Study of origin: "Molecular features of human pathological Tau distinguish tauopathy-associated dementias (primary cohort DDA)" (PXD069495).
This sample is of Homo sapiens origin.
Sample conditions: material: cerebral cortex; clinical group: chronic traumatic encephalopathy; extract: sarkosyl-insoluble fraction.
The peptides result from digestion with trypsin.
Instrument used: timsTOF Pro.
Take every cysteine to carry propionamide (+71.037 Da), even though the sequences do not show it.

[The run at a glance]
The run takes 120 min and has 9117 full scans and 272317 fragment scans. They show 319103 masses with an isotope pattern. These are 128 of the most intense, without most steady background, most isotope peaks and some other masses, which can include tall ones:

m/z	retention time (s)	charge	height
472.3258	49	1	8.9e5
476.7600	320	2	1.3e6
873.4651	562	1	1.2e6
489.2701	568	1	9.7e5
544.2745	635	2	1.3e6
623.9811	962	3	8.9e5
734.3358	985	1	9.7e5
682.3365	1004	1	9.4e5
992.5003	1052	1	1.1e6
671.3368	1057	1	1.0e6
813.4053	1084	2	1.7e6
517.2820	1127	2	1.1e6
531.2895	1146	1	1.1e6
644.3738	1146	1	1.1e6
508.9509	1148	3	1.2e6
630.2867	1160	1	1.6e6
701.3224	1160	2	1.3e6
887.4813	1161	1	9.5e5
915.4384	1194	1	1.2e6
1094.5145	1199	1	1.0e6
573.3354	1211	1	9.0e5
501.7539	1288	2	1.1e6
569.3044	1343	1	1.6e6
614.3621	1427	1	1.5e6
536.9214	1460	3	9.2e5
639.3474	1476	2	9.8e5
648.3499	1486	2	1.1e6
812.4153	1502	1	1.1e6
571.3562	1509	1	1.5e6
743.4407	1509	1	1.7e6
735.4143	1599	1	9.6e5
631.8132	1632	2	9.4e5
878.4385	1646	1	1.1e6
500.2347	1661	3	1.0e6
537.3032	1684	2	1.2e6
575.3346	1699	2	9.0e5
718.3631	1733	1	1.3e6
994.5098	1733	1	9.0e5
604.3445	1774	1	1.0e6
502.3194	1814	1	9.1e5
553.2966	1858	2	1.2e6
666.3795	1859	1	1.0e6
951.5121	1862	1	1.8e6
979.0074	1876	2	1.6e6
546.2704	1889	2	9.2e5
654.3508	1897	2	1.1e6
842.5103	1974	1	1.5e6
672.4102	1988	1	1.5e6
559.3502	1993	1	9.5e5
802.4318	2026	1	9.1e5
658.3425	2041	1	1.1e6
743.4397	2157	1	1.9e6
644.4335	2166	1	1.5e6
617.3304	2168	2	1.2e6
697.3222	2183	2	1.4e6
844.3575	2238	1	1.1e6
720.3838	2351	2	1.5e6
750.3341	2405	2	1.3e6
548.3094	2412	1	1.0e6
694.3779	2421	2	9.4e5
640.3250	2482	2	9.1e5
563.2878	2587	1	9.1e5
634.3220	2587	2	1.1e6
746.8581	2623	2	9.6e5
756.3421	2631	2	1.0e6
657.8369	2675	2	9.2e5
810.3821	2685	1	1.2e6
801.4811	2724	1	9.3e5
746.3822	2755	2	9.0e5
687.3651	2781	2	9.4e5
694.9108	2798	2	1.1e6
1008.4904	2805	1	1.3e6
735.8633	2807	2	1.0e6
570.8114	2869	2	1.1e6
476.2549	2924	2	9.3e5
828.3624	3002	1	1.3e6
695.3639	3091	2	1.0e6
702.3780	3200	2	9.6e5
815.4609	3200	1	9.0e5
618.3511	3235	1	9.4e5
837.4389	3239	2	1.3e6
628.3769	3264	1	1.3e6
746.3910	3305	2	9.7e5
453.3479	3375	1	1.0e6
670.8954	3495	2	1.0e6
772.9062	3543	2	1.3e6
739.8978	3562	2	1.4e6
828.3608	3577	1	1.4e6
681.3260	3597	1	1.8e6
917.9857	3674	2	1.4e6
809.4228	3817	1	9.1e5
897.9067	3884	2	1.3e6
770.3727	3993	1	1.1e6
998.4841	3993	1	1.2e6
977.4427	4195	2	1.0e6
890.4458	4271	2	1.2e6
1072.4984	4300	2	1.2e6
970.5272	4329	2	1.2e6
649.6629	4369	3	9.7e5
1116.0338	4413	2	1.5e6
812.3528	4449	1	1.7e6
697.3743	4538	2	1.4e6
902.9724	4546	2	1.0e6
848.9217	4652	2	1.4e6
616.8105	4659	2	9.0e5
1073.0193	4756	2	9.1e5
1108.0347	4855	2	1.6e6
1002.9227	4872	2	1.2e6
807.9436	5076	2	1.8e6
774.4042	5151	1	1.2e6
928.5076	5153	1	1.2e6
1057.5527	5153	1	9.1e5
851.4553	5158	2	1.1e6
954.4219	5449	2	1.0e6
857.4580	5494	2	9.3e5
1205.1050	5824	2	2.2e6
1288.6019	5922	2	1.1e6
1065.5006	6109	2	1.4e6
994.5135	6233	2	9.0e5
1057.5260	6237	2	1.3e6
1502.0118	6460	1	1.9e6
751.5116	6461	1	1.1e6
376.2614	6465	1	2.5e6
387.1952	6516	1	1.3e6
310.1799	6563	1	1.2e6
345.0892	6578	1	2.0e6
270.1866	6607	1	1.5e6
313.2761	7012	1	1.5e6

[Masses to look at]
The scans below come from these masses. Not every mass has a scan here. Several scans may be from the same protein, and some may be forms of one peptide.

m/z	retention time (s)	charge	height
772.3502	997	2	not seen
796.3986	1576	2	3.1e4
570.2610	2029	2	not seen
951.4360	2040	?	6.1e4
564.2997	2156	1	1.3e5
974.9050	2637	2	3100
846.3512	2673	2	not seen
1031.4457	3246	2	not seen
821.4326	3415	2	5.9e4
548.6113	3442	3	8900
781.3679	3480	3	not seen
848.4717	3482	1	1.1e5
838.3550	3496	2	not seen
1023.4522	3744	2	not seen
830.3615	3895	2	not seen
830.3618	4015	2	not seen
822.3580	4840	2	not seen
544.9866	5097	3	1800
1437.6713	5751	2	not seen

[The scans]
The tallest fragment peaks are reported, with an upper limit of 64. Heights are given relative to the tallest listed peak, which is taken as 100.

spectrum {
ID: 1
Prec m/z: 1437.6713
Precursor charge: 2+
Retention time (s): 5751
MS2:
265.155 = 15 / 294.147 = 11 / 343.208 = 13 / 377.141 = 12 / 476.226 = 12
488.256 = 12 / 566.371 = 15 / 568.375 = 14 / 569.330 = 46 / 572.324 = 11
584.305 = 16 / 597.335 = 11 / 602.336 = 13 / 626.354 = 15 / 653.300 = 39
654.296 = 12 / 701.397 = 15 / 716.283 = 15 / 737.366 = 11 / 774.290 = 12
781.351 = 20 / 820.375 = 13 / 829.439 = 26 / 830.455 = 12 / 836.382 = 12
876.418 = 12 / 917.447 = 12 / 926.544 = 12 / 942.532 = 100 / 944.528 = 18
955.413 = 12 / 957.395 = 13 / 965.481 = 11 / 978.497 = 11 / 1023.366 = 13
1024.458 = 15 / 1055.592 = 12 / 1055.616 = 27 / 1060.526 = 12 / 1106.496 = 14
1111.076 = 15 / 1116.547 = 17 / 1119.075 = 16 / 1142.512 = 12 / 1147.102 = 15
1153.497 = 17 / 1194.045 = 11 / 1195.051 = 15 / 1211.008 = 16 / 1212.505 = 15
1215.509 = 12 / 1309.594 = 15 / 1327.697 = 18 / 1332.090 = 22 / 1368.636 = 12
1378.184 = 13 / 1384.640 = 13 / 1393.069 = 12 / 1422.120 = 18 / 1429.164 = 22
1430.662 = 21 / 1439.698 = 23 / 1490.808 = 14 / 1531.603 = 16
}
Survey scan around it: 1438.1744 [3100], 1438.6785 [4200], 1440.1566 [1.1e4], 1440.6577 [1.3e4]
Proposed sequence: VIEINPYLLGTMSGCAADCQYWER (prob. 0.90)
Fragment assignments:
569.330  b5
653.300  y4
781.351  y5
829.439  b7
942.532  b8
955.413  y6
1055.616  b9
1153.497  y19^2+
1212.505  y9
1327.697  b12-NH3
1429.164  prec-NH3^2+

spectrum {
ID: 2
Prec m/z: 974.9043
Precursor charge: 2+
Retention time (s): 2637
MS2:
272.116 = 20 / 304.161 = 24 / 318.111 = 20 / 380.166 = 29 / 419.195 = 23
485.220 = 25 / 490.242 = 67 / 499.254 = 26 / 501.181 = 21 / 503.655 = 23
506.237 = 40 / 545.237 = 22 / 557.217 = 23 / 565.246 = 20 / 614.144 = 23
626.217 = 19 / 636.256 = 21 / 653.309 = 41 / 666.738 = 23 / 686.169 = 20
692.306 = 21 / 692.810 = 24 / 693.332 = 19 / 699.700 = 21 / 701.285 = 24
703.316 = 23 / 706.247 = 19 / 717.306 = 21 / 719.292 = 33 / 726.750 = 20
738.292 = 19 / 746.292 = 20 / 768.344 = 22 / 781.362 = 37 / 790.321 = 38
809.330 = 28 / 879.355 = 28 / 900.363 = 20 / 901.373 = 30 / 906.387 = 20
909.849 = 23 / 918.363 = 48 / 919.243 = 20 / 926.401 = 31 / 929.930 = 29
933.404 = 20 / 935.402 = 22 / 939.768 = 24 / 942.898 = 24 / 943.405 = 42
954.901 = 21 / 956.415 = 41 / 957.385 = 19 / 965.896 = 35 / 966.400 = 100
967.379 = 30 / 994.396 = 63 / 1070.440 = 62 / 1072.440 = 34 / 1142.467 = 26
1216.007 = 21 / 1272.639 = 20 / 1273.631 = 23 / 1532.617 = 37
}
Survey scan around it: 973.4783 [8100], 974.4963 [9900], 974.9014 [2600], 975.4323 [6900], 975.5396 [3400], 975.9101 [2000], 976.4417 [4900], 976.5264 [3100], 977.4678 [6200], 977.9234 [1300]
Proposed sequence: LGTM(ox)SGCAADCQYWER (prob. 0.99)
Fragment assignments:
304.161  y2
419.195  b4
490.242  y3
499.254  b6-CH4SO
506.237  b5
545.237  b6-H2O
653.309  y4
719.292  b7-H2O
781.362  y5
790.321  b8-H2O
879.355  b9
909.849  y15-NH3^2+
918.363  y15^2+
965.896  prec-H2O^2+
966.400  prec-NH3^2+
994.396  b10
1070.440  y7

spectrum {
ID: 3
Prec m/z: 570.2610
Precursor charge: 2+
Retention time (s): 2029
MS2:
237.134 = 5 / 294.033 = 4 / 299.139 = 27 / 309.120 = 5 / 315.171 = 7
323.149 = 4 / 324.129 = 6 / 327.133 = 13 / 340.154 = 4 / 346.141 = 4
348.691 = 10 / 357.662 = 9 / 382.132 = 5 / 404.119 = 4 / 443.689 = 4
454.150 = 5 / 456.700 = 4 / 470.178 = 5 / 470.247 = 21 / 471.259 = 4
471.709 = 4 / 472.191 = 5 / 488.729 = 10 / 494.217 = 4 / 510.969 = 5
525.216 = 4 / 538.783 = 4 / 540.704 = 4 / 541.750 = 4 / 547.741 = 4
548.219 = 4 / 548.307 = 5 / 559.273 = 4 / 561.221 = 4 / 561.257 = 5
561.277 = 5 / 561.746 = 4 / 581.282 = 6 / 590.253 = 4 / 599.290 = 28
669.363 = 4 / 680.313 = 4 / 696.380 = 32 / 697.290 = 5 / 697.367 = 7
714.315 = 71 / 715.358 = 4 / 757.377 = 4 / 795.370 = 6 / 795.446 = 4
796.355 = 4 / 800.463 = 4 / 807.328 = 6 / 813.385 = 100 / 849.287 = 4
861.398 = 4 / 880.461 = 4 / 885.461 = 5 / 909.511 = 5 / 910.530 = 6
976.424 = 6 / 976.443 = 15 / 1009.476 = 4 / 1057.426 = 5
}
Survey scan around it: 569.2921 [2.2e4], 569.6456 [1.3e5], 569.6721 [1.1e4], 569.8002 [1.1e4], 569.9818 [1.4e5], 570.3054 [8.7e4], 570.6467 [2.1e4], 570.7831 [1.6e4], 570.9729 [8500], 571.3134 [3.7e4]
Proposed sequence: YYVDEHGTR (prob. 0.99)
Fragment assignments:
299.139  a2
309.120  b2-H2O
324.129  int(EHG)
327.133  b2
357.662  y6^2+
470.247  y4
488.729  y8^2+
561.257  prec-H2O^2+
561.746  prec-NH3^2+
581.282  y5-H2O
599.290  y5
697.290  y6-NH3
714.315  y6
795.370  y7-H2O
796.355  y7-NH3
807.328  b6
813.385  y7
976.443  y8

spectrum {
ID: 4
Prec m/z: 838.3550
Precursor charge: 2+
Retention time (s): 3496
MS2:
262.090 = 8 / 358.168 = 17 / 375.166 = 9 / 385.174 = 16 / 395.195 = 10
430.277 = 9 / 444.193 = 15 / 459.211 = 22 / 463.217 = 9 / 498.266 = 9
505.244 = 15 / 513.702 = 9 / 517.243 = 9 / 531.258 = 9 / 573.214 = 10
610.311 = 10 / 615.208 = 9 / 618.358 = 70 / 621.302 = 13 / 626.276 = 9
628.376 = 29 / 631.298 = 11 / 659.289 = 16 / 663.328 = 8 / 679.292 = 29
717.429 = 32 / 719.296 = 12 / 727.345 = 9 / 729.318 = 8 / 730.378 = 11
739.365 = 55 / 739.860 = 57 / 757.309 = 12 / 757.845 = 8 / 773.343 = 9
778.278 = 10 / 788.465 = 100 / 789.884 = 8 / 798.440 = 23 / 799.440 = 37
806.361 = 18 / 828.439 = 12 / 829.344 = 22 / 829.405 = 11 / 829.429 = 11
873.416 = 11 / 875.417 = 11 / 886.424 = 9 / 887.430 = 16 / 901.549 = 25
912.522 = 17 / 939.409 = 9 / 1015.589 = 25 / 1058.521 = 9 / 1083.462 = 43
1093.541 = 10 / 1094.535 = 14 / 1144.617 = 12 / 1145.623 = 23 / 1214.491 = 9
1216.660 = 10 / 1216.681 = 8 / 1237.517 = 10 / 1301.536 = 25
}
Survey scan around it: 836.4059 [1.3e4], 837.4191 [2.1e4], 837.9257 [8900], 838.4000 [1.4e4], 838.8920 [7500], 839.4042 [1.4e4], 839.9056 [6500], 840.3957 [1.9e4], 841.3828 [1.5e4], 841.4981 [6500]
Proposed sequence: GM(ox)GLSMGSM(ox)ICGWDK (prob. 0.99)
Fragment assignments:
262.090  b3
375.166  b4
444.193  b5-H2O
505.244  y4
679.292  y5
719.296  b8-H2O
829.344  prec-H2O^2+
939.409  y7
1083.462  y9
1214.491  y10
1301.536  y11
Apparently also in the isolation window: TVEEAENIAVTSGVVR, 2+, precursor 837.44. Ions: y4 430.277, b4 459.211, y6 618.358, b6 659.289, y7 717.429, y8 788.465, b8 886.424, y9 901.549, y10 1015.589

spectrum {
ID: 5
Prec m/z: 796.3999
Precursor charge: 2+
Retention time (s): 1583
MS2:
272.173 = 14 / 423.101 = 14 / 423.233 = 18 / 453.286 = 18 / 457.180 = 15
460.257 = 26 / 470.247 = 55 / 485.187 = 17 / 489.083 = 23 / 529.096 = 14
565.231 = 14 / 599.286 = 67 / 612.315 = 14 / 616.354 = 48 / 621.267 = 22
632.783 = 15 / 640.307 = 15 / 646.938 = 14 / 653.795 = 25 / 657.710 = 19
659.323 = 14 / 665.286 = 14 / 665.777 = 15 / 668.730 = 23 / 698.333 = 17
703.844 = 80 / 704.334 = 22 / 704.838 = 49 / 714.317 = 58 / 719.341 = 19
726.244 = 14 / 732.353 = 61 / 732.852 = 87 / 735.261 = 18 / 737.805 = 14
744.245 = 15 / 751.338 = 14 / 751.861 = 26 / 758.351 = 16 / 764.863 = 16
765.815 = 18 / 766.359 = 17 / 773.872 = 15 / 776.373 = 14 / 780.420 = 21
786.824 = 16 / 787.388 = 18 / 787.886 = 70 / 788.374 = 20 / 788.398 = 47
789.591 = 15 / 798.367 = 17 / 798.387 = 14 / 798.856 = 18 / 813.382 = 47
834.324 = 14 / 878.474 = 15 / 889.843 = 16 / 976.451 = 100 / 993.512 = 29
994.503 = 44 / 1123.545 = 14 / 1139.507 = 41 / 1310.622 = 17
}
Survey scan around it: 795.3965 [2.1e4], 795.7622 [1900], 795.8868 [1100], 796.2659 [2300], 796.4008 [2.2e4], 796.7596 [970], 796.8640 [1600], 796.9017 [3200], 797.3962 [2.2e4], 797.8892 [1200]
Compared with scan 3, the neutral mass is about 452.28 Da heavier. Shared peaks include scan 3's y4, y5, y6, y7 and y8.
Proposed sequence: KGPGLYYVDEHGTR (prob. 0.99)
Fragment assignments:
453.286  b5
470.247  y4
599.286  y5
616.354  b6
703.844  y12^2+
714.317  y6
732.353  y13^2+
732.852  y13^2+ isotope
787.388  prec-H2O^2+
787.886  prec-NH3^2+
813.382  y7
878.474  b8
976.451  y8
993.512  b9
1139.507  y9

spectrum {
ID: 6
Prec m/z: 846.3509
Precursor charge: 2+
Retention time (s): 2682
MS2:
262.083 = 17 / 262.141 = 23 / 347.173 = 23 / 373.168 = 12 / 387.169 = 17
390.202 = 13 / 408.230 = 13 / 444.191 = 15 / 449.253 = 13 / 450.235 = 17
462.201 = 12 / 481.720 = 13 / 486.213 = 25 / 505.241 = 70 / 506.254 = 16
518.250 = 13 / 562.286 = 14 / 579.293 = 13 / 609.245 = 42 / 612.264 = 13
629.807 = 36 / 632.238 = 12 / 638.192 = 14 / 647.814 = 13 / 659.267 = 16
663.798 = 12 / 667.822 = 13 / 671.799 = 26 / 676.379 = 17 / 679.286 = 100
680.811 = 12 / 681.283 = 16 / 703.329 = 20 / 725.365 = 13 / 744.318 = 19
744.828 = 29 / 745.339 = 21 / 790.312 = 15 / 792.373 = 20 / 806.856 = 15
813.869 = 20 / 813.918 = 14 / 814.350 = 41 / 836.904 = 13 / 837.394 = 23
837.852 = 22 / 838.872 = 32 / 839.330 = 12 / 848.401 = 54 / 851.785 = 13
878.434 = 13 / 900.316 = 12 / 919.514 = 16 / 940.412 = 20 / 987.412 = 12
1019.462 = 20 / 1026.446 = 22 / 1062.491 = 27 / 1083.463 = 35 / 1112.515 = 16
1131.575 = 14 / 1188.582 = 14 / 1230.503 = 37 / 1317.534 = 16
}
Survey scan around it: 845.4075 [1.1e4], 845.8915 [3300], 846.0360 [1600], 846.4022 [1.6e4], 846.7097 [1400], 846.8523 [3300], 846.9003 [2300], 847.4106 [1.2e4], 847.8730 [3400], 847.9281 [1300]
Compared with scan 4, this peptide measures about 15.99 Da heavier. The peaks in common include scan 4's b3, y4 and y5. Moved by the same mass: scan 4's y10 to 1230.503, y11 to 1317.534.
Proposed sequence: GM(ox)GLSMGSM(diox)ICGWDK (prob. 0.60); alternatively GM(ox)GLSM(diox)GSMICGWDK (prob. 0.30)
Fragment assignments, taking the likeliest candidate:
262.083  b3
262.141  y2
444.191  b5-H2O
462.201  b5
505.241  y4
659.267  y11^2+
679.286  y5
744.318  y13^2+
792.373  y6
814.350  prec-CH4SO^2+
900.316  b9
1230.503  y10
1317.534  y11

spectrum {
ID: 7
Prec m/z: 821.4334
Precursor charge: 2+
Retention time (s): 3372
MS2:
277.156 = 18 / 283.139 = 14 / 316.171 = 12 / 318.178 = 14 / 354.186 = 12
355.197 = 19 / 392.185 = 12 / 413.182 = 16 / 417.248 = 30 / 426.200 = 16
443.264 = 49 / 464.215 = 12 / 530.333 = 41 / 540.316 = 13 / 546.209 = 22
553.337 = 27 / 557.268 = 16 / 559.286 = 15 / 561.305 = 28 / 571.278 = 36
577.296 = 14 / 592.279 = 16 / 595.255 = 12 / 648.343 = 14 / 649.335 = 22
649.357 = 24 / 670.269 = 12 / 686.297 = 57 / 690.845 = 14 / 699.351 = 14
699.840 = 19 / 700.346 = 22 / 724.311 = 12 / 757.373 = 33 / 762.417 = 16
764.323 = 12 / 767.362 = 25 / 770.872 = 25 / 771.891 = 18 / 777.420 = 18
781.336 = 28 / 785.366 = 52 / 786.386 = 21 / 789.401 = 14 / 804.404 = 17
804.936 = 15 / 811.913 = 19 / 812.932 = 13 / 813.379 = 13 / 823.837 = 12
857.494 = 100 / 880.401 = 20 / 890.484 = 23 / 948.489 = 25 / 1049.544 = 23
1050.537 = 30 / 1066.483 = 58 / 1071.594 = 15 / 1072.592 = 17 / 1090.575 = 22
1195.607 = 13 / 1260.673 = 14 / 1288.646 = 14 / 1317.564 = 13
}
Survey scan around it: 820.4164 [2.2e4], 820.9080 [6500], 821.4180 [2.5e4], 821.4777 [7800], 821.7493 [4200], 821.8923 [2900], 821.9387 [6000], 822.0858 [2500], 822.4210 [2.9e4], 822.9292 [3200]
Proposed sequence: (+26)-VKDSDDVPMVLVGNK (prob. 0.30); alternatively other (prob. 0.70)
Fragment assignments:
318.178  y3
417.248  y4
530.333  y5
571.278  b5
686.297  b6
757.373  a7
767.362  b7-H2O
785.366  b7
857.494  y8
1071.594  y10
1072.592  y10 isotope

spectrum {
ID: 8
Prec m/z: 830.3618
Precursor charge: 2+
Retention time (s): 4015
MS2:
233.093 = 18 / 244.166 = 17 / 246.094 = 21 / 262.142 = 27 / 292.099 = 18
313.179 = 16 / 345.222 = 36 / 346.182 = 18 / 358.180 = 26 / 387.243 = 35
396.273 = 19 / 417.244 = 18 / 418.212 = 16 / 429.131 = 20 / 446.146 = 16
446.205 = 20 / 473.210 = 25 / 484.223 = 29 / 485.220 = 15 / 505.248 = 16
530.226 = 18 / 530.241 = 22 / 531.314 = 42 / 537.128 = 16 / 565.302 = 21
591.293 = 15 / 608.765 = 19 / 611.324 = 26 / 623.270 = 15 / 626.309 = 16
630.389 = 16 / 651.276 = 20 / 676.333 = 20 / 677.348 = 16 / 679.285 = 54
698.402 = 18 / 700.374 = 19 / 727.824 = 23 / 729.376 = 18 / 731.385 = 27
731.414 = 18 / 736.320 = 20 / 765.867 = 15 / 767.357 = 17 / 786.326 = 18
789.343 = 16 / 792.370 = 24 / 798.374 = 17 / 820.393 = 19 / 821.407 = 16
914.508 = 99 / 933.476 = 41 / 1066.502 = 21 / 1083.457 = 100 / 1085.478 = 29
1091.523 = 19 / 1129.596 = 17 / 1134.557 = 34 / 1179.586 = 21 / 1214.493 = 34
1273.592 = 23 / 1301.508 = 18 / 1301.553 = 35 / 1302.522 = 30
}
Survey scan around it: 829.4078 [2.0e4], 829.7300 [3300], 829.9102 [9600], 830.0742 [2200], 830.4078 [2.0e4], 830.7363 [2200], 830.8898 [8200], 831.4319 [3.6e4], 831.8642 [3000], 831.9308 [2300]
Against scan 4, this peptide measures about 15.99 Da lighter. The peaks in common include that scan's y4, y5, y9, y10 and y11.
Proposed sequence: GMGLSMGSM(ox)ICGWDK (prob. 0.99)
Fragment assignments:
246.094  b3
262.142  y2
418.212  a5
446.205  b5
505.248  y4
651.276  y11^2+
679.285  y5
736.320  y13^2+
792.370  y6
1083.457  y9
1214.493  y10
1301.553  y11

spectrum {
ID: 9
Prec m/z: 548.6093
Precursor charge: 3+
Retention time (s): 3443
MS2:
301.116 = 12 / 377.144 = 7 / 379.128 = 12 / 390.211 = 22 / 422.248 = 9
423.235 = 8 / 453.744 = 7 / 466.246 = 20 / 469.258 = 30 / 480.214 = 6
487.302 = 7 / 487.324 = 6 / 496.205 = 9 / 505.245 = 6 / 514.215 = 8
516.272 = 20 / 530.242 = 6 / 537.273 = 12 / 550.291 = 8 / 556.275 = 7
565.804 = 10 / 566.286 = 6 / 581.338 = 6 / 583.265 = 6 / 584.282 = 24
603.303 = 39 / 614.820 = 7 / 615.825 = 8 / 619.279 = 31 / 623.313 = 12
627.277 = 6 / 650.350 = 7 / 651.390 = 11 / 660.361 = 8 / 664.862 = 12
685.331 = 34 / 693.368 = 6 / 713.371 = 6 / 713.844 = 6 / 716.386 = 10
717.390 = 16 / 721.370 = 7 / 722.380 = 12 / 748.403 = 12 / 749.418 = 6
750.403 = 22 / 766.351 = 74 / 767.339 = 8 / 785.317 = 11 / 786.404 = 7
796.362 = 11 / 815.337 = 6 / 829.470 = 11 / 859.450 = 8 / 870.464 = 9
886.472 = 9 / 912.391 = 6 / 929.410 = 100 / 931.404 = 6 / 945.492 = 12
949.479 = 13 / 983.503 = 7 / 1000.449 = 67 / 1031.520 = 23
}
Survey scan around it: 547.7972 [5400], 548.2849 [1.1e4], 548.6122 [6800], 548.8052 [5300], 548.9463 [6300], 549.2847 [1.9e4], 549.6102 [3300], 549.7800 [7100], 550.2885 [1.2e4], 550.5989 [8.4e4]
Proposed sequence: VEST(-h2o)DVSDLLHQYR (prob. 0.40); alternatively VES(-h2o)TDVSDLLHQYR (prob. 0.25); alternatively VE(-h2o)STDVSDLLHQYR (prob. 0.20); alternatively other (prob. 0.15)
Fragment assignments, taking the likeliest candidate:
466.246  y3
496.205  b5-H2O
514.215  b5
516.272  y8^2+
565.804  y9^2+
603.303  y4
623.313  y10^2+
716.386  y5
815.337  b8
829.470  y6
1031.520  y8

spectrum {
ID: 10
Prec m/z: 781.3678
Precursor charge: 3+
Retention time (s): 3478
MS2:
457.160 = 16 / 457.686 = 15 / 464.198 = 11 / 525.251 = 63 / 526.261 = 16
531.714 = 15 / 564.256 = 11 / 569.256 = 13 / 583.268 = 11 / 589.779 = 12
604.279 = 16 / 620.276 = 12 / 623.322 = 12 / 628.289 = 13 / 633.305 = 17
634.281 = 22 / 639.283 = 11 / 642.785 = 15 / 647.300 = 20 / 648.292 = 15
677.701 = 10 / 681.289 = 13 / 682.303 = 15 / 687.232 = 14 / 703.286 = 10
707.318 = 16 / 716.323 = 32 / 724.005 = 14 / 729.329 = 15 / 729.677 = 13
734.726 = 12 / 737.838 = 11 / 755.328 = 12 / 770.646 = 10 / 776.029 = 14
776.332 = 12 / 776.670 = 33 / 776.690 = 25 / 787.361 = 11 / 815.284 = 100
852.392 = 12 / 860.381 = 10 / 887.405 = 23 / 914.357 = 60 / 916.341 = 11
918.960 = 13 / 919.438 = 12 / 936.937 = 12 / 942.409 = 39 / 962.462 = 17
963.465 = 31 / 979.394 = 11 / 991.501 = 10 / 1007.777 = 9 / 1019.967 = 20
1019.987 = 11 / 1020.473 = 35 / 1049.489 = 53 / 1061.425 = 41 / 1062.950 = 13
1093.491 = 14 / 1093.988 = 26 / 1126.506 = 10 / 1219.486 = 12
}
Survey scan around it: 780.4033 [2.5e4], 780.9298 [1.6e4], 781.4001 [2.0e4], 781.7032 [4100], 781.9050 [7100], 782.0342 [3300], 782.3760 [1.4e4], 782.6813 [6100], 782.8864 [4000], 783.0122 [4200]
Proposed sequence: GVM(ox)DSGYRPNLSPEEAYDLGR (prob. 0.70); alternatively other (prob. 0.30)
Fragment assignments:
525.251  y9^2+
623.322  y5
647.300  b12^2+
860.381  b16^2+
918.960  y16^2+
962.462  y17^2+
1019.987  y18^2+
1049.489  y9
1093.491  b10

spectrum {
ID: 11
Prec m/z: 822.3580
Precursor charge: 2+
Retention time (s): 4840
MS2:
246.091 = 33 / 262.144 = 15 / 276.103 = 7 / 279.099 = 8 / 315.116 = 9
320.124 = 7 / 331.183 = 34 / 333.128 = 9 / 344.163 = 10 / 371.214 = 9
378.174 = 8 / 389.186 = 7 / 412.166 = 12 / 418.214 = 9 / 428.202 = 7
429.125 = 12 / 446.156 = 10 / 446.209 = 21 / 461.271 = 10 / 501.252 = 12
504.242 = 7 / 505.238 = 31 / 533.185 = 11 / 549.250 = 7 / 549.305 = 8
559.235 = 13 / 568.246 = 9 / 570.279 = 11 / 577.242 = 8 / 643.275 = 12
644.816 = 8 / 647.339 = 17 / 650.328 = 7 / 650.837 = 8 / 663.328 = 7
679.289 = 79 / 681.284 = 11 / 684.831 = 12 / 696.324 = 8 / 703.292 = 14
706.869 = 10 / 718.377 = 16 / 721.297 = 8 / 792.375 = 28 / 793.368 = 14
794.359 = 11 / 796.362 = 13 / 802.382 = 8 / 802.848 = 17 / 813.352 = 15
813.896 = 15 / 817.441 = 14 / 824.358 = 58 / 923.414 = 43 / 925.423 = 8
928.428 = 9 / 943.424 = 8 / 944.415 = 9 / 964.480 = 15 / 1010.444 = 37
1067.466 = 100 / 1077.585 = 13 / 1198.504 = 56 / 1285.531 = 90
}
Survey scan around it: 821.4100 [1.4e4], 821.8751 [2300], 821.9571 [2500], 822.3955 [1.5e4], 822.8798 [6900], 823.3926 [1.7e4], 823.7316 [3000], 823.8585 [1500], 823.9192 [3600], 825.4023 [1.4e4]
Against scan 8, this peptide measures about 16.01 Da lighter. Shared peaks include that scan's b3, b5, y2, y4, y5 and y6. Shifted by that mass, divided by the ion's charge: scan 8's y9 to 1067.466, y10 to 1198.504, y11 to 1285.531, y11^2+ to 643.275.
Proposed sequence: GMGLSMGSMICGWDK (prob. 0.99)
Fragment assignments:
246.091  b3
262.144  y2
276.103  int(SMG)
389.186  int(MGLS)
418.214  a5
428.202  b5-H2O
446.209  b5
505.238  y4
533.185  int(CGWD)
549.250  a6
559.235  b6-H2O
577.242  b6
643.275  y11^2+
679.289  y5
703.292  b8-H2O
721.297  b8
792.375  y6
813.352  prec-H2O^2+
923.414  y7
1010.444  y8
1067.466  y9
1198.504  y10
1285.531  y11
Apparently also in the isolation window: GFDFTLM(ox)VAGESGLGK, 2+, precursor 822.90. Ions: b3 320.124, y5 461.271, y7 647.339, y8 718.377, y9 817.441, y10 964.480

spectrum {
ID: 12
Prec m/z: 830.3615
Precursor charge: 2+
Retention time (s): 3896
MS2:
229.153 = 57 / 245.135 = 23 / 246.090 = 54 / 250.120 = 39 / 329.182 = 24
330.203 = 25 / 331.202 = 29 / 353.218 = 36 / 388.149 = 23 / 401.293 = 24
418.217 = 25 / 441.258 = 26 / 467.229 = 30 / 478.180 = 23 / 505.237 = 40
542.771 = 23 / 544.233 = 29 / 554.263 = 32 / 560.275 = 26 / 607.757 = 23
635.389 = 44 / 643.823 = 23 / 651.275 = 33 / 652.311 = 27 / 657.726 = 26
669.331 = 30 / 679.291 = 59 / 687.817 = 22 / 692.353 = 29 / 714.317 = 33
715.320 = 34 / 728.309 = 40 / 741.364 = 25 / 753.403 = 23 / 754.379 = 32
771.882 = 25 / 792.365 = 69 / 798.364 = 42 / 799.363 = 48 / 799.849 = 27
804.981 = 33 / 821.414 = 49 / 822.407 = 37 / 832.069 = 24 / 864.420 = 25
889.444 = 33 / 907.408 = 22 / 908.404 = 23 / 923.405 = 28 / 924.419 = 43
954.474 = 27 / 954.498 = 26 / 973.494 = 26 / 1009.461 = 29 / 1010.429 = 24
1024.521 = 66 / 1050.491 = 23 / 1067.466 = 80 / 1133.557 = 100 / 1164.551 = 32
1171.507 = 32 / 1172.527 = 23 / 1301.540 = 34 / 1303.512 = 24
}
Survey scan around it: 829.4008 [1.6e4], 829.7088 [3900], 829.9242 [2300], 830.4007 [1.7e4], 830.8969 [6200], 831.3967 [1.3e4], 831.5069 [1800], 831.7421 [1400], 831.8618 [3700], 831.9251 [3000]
The same precursor as scan 8, but 2 min earlier. A modification may sit on another residue here, which would move the fragments between the two sites. The peaks in common include scan 8's b3, y4, y5, y6, y11 and y11^2+.
Proposed sequence: GMGLSM(ox)GSMICGWDK (prob. 0.99)
Fragment assignments:
246.090  b3
505.237  y4
607.757  y10^2+
651.275  y11^2+
679.291  y5
792.365  y6
923.405  y7
1010.429  y8
1067.466  y9
1301.540  y11

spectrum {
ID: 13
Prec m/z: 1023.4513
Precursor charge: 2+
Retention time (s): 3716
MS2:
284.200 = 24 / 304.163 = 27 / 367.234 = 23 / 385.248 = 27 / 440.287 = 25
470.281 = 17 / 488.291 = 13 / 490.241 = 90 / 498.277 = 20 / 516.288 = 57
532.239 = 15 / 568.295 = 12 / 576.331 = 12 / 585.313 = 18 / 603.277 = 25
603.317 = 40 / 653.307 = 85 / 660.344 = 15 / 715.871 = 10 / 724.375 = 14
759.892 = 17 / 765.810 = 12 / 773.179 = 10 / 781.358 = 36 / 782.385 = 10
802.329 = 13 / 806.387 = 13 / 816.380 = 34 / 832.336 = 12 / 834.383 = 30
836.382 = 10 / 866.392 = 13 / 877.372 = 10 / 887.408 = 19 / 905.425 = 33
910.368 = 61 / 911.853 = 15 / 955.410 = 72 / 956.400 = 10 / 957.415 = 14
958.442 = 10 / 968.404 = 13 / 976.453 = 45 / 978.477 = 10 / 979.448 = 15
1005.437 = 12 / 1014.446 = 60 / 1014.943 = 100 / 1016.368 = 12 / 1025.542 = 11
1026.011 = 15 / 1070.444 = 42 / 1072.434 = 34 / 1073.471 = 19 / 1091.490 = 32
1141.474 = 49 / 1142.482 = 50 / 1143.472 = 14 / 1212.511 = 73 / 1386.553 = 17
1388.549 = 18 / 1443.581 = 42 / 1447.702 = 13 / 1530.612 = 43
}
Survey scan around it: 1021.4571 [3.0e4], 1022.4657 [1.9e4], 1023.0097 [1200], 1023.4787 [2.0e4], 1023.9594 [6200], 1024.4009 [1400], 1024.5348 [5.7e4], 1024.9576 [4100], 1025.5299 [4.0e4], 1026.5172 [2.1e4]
Relative to scan 1, this peptide measures about 828.44 Da lighter. Shared peaks include that scan's y4, y5, y6 and y9.
Proposed sequence: LLGTMSGCAADCQYWER (prob. 0.99)
Fragment assignments:
284.200  b3
304.163  y2
367.234  b4-H2O
385.248  b4
488.291  a5
490.241  y3
498.277  b5-H2O
516.288  b5
585.313  b6-H2O
603.317  b6
653.307  y4
660.344  b7
765.810  y12^2+
781.358  y5
806.387  a8
816.380  b8-H2O
834.383  b8
887.408  b9-H2O
905.425  b9
910.368  y15^2+
955.410  y6
958.442  b10-H2O
976.453  b10
1014.446  prec-H2O^2+
1014.943  prec-NH3^2+
1070.444  y7
1073.471  b11-H2O
1091.490  b11
1141.474  y8
1142.482  y8 isotope
1212.511  y9
1386.553  y10
1443.581  y11
1530.612  y12

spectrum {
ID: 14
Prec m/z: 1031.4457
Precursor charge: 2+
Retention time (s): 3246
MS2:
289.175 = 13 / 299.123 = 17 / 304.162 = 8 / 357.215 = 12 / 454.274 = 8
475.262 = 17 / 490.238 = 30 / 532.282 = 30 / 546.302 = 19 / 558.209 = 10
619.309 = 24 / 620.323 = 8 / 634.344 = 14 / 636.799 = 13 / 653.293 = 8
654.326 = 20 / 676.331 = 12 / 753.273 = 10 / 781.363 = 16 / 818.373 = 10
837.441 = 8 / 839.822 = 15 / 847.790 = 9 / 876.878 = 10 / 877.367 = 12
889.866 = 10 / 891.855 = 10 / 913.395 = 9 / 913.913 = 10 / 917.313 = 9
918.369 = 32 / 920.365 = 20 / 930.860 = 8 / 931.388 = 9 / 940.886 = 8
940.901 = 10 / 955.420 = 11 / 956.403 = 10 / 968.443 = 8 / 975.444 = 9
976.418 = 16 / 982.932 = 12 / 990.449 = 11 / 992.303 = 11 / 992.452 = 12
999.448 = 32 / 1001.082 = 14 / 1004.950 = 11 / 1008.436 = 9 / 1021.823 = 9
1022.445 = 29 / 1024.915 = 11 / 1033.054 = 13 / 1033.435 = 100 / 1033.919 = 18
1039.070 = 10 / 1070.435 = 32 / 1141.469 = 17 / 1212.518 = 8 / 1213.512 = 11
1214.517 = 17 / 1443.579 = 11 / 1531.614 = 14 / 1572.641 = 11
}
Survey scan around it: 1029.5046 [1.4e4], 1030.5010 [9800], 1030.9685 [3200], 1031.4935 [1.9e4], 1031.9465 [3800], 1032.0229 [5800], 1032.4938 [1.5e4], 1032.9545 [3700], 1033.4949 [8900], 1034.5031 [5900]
Relative to scan 13, the neutral mass is about 15.99 Da heavier. The peaks in common include that scan's y3, y4, y5, y6, y7, y8, y9 and y11. Moved by the same mass, divided by the ion's charge: scan 13's b5 to 532.282, b6 to 619.309, b7 to 676.331, b10 to 992.452, y15^2+ to 918.369.
Proposed sequence: LLGTM(ox)SGCAADCQYWER (prob. 0.99)
Fragment assignments:
304.162  y2
490.238  y3
532.282  b5
619.309  b6
653.293  y4
676.331  b7
781.363  y5
889.866  y14^2+
918.369  y15^2+
955.420  y6
992.452  b10
999.448  prec-CH4SO^2+
1022.445  prec-H2O^2+
1070.435  y7
1141.469  y8
1212.518  y9
1213.512  y9 isotope
1443.579  y11
1572.641  b14

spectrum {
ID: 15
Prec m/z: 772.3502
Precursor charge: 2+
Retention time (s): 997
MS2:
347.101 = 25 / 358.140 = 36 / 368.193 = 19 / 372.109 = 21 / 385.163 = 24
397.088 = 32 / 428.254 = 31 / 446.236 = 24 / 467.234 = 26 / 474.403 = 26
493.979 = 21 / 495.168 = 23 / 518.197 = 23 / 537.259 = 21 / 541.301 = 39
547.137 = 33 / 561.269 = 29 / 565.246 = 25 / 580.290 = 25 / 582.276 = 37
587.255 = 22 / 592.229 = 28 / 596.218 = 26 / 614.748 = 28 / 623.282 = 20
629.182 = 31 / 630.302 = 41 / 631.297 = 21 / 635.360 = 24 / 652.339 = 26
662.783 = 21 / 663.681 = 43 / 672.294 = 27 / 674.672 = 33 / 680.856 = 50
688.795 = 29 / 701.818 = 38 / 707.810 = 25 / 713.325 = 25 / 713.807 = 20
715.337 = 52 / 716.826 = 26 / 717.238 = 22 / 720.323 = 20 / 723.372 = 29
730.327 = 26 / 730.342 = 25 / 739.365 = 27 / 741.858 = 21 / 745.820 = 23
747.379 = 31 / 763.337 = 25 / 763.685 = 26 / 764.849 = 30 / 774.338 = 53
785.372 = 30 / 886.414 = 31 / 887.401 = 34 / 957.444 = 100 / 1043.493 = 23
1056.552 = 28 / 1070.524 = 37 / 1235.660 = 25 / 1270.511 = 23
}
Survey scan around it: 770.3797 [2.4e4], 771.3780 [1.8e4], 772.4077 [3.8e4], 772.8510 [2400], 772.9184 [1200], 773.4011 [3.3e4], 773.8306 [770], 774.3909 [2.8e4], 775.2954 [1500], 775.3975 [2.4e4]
Proposed sequence: NANCLATSHDGDVR (prob. 0.99)
Fragment assignments:
446.236  y4
561.269  y5
587.255  b5
715.337  y13^2+
763.337  prec-H2O^2+
886.414  y8
957.444  y9
1070.524  y10
1270.511  b12

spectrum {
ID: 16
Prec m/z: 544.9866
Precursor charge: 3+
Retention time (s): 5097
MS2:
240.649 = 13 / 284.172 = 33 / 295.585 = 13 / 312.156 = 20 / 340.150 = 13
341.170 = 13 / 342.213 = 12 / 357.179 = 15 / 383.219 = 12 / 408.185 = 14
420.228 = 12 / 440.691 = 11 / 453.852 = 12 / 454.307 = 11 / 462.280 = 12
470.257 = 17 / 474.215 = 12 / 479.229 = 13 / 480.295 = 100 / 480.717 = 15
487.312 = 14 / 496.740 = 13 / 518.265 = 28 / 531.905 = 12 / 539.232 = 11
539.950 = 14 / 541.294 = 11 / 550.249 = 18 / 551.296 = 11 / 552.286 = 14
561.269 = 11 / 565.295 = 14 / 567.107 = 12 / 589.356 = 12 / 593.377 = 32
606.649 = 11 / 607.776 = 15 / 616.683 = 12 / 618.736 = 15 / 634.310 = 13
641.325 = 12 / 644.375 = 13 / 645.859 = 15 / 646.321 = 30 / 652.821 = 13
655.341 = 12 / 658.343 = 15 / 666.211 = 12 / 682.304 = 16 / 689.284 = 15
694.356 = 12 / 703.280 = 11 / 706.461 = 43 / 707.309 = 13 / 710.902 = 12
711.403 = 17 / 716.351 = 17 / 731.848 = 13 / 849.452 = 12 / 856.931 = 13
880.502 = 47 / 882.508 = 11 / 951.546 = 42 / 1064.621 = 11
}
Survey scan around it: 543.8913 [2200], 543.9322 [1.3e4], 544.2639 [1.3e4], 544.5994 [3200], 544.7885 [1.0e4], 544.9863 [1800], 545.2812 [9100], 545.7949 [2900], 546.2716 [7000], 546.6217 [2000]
Proposed sequence: VIIQDIACLLPVHK (prob. 0.99)
Fragment assignments:
240.649  y4^2+
284.172  y2
357.179  int(IQD)
454.307  b4
462.280  y4-H2O
480.295  y4
593.377  y5
706.461  y6
710.902  y12^2+
711.403  y12^2+ isotope
880.502  y7
951.546  y8
1064.621  y9

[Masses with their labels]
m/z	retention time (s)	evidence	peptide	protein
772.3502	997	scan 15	NANCLATSHDGDVR	WDR59
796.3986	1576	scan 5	KGPGLYYVDEHGTR	PSMB8
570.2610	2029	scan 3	YYVDEHGTR	PSMB8
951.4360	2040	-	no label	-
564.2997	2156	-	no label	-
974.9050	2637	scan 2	LGTM(ox)SGCAADCQYWER	PSMB8
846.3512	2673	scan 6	GM(ox)GLSMGSM(diox)ICGWDK (site uncertain)	PSMB8
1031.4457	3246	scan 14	LLGTM(ox)SGCAADCQYWER	PSMB8
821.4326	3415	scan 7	(+26)-VKDSDDVPMVLVGNK (only a guess)	HRAS (or a close relative), if the peptide is right
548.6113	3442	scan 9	VEST(-h2o)DVSDLLHQYR (site uncertain)	PSMB8
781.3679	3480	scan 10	GVM(ox)DSGYRPNLSPEEAYDLGR (uncertain)	PSMB8, if the peptide is right
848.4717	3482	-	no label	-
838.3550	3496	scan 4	GM(ox)GLSMGSM(ox)ICGWDK	PSMB8
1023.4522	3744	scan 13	LLGTMSGCAADCQYWER	PSMB8
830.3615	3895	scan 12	GMGLSM(ox)GSMICGWDK	PSMB8
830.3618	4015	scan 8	GMGLSMGSM(ox)ICGWDK	PSMB8
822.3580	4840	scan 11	GMGLSMGSMICGWDK	PSMB8
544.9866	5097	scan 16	VIIQDIACLLPVHK	WDR59
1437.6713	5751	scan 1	VIEINPYLLGTMSGCAADCQYWER	PSMB8

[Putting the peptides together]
- Scans 1, 2, 3, 4, 5, 6, 8, 9, 11, 12, 13 and 14: 7 peptides of Proteasome subunit beta type-8 (PSMB8, P28062). These scans cover residues 106-129, 164-192 and 259-272 of its 276 residues. Scan 10 may belong here too.
- Scans 15 and 16: 2 peptides of GATOR2 complex protein WDR59 (WDR59, Q6PJI9). These scans cover residues 160-173 and 647-660 of its 974 residues.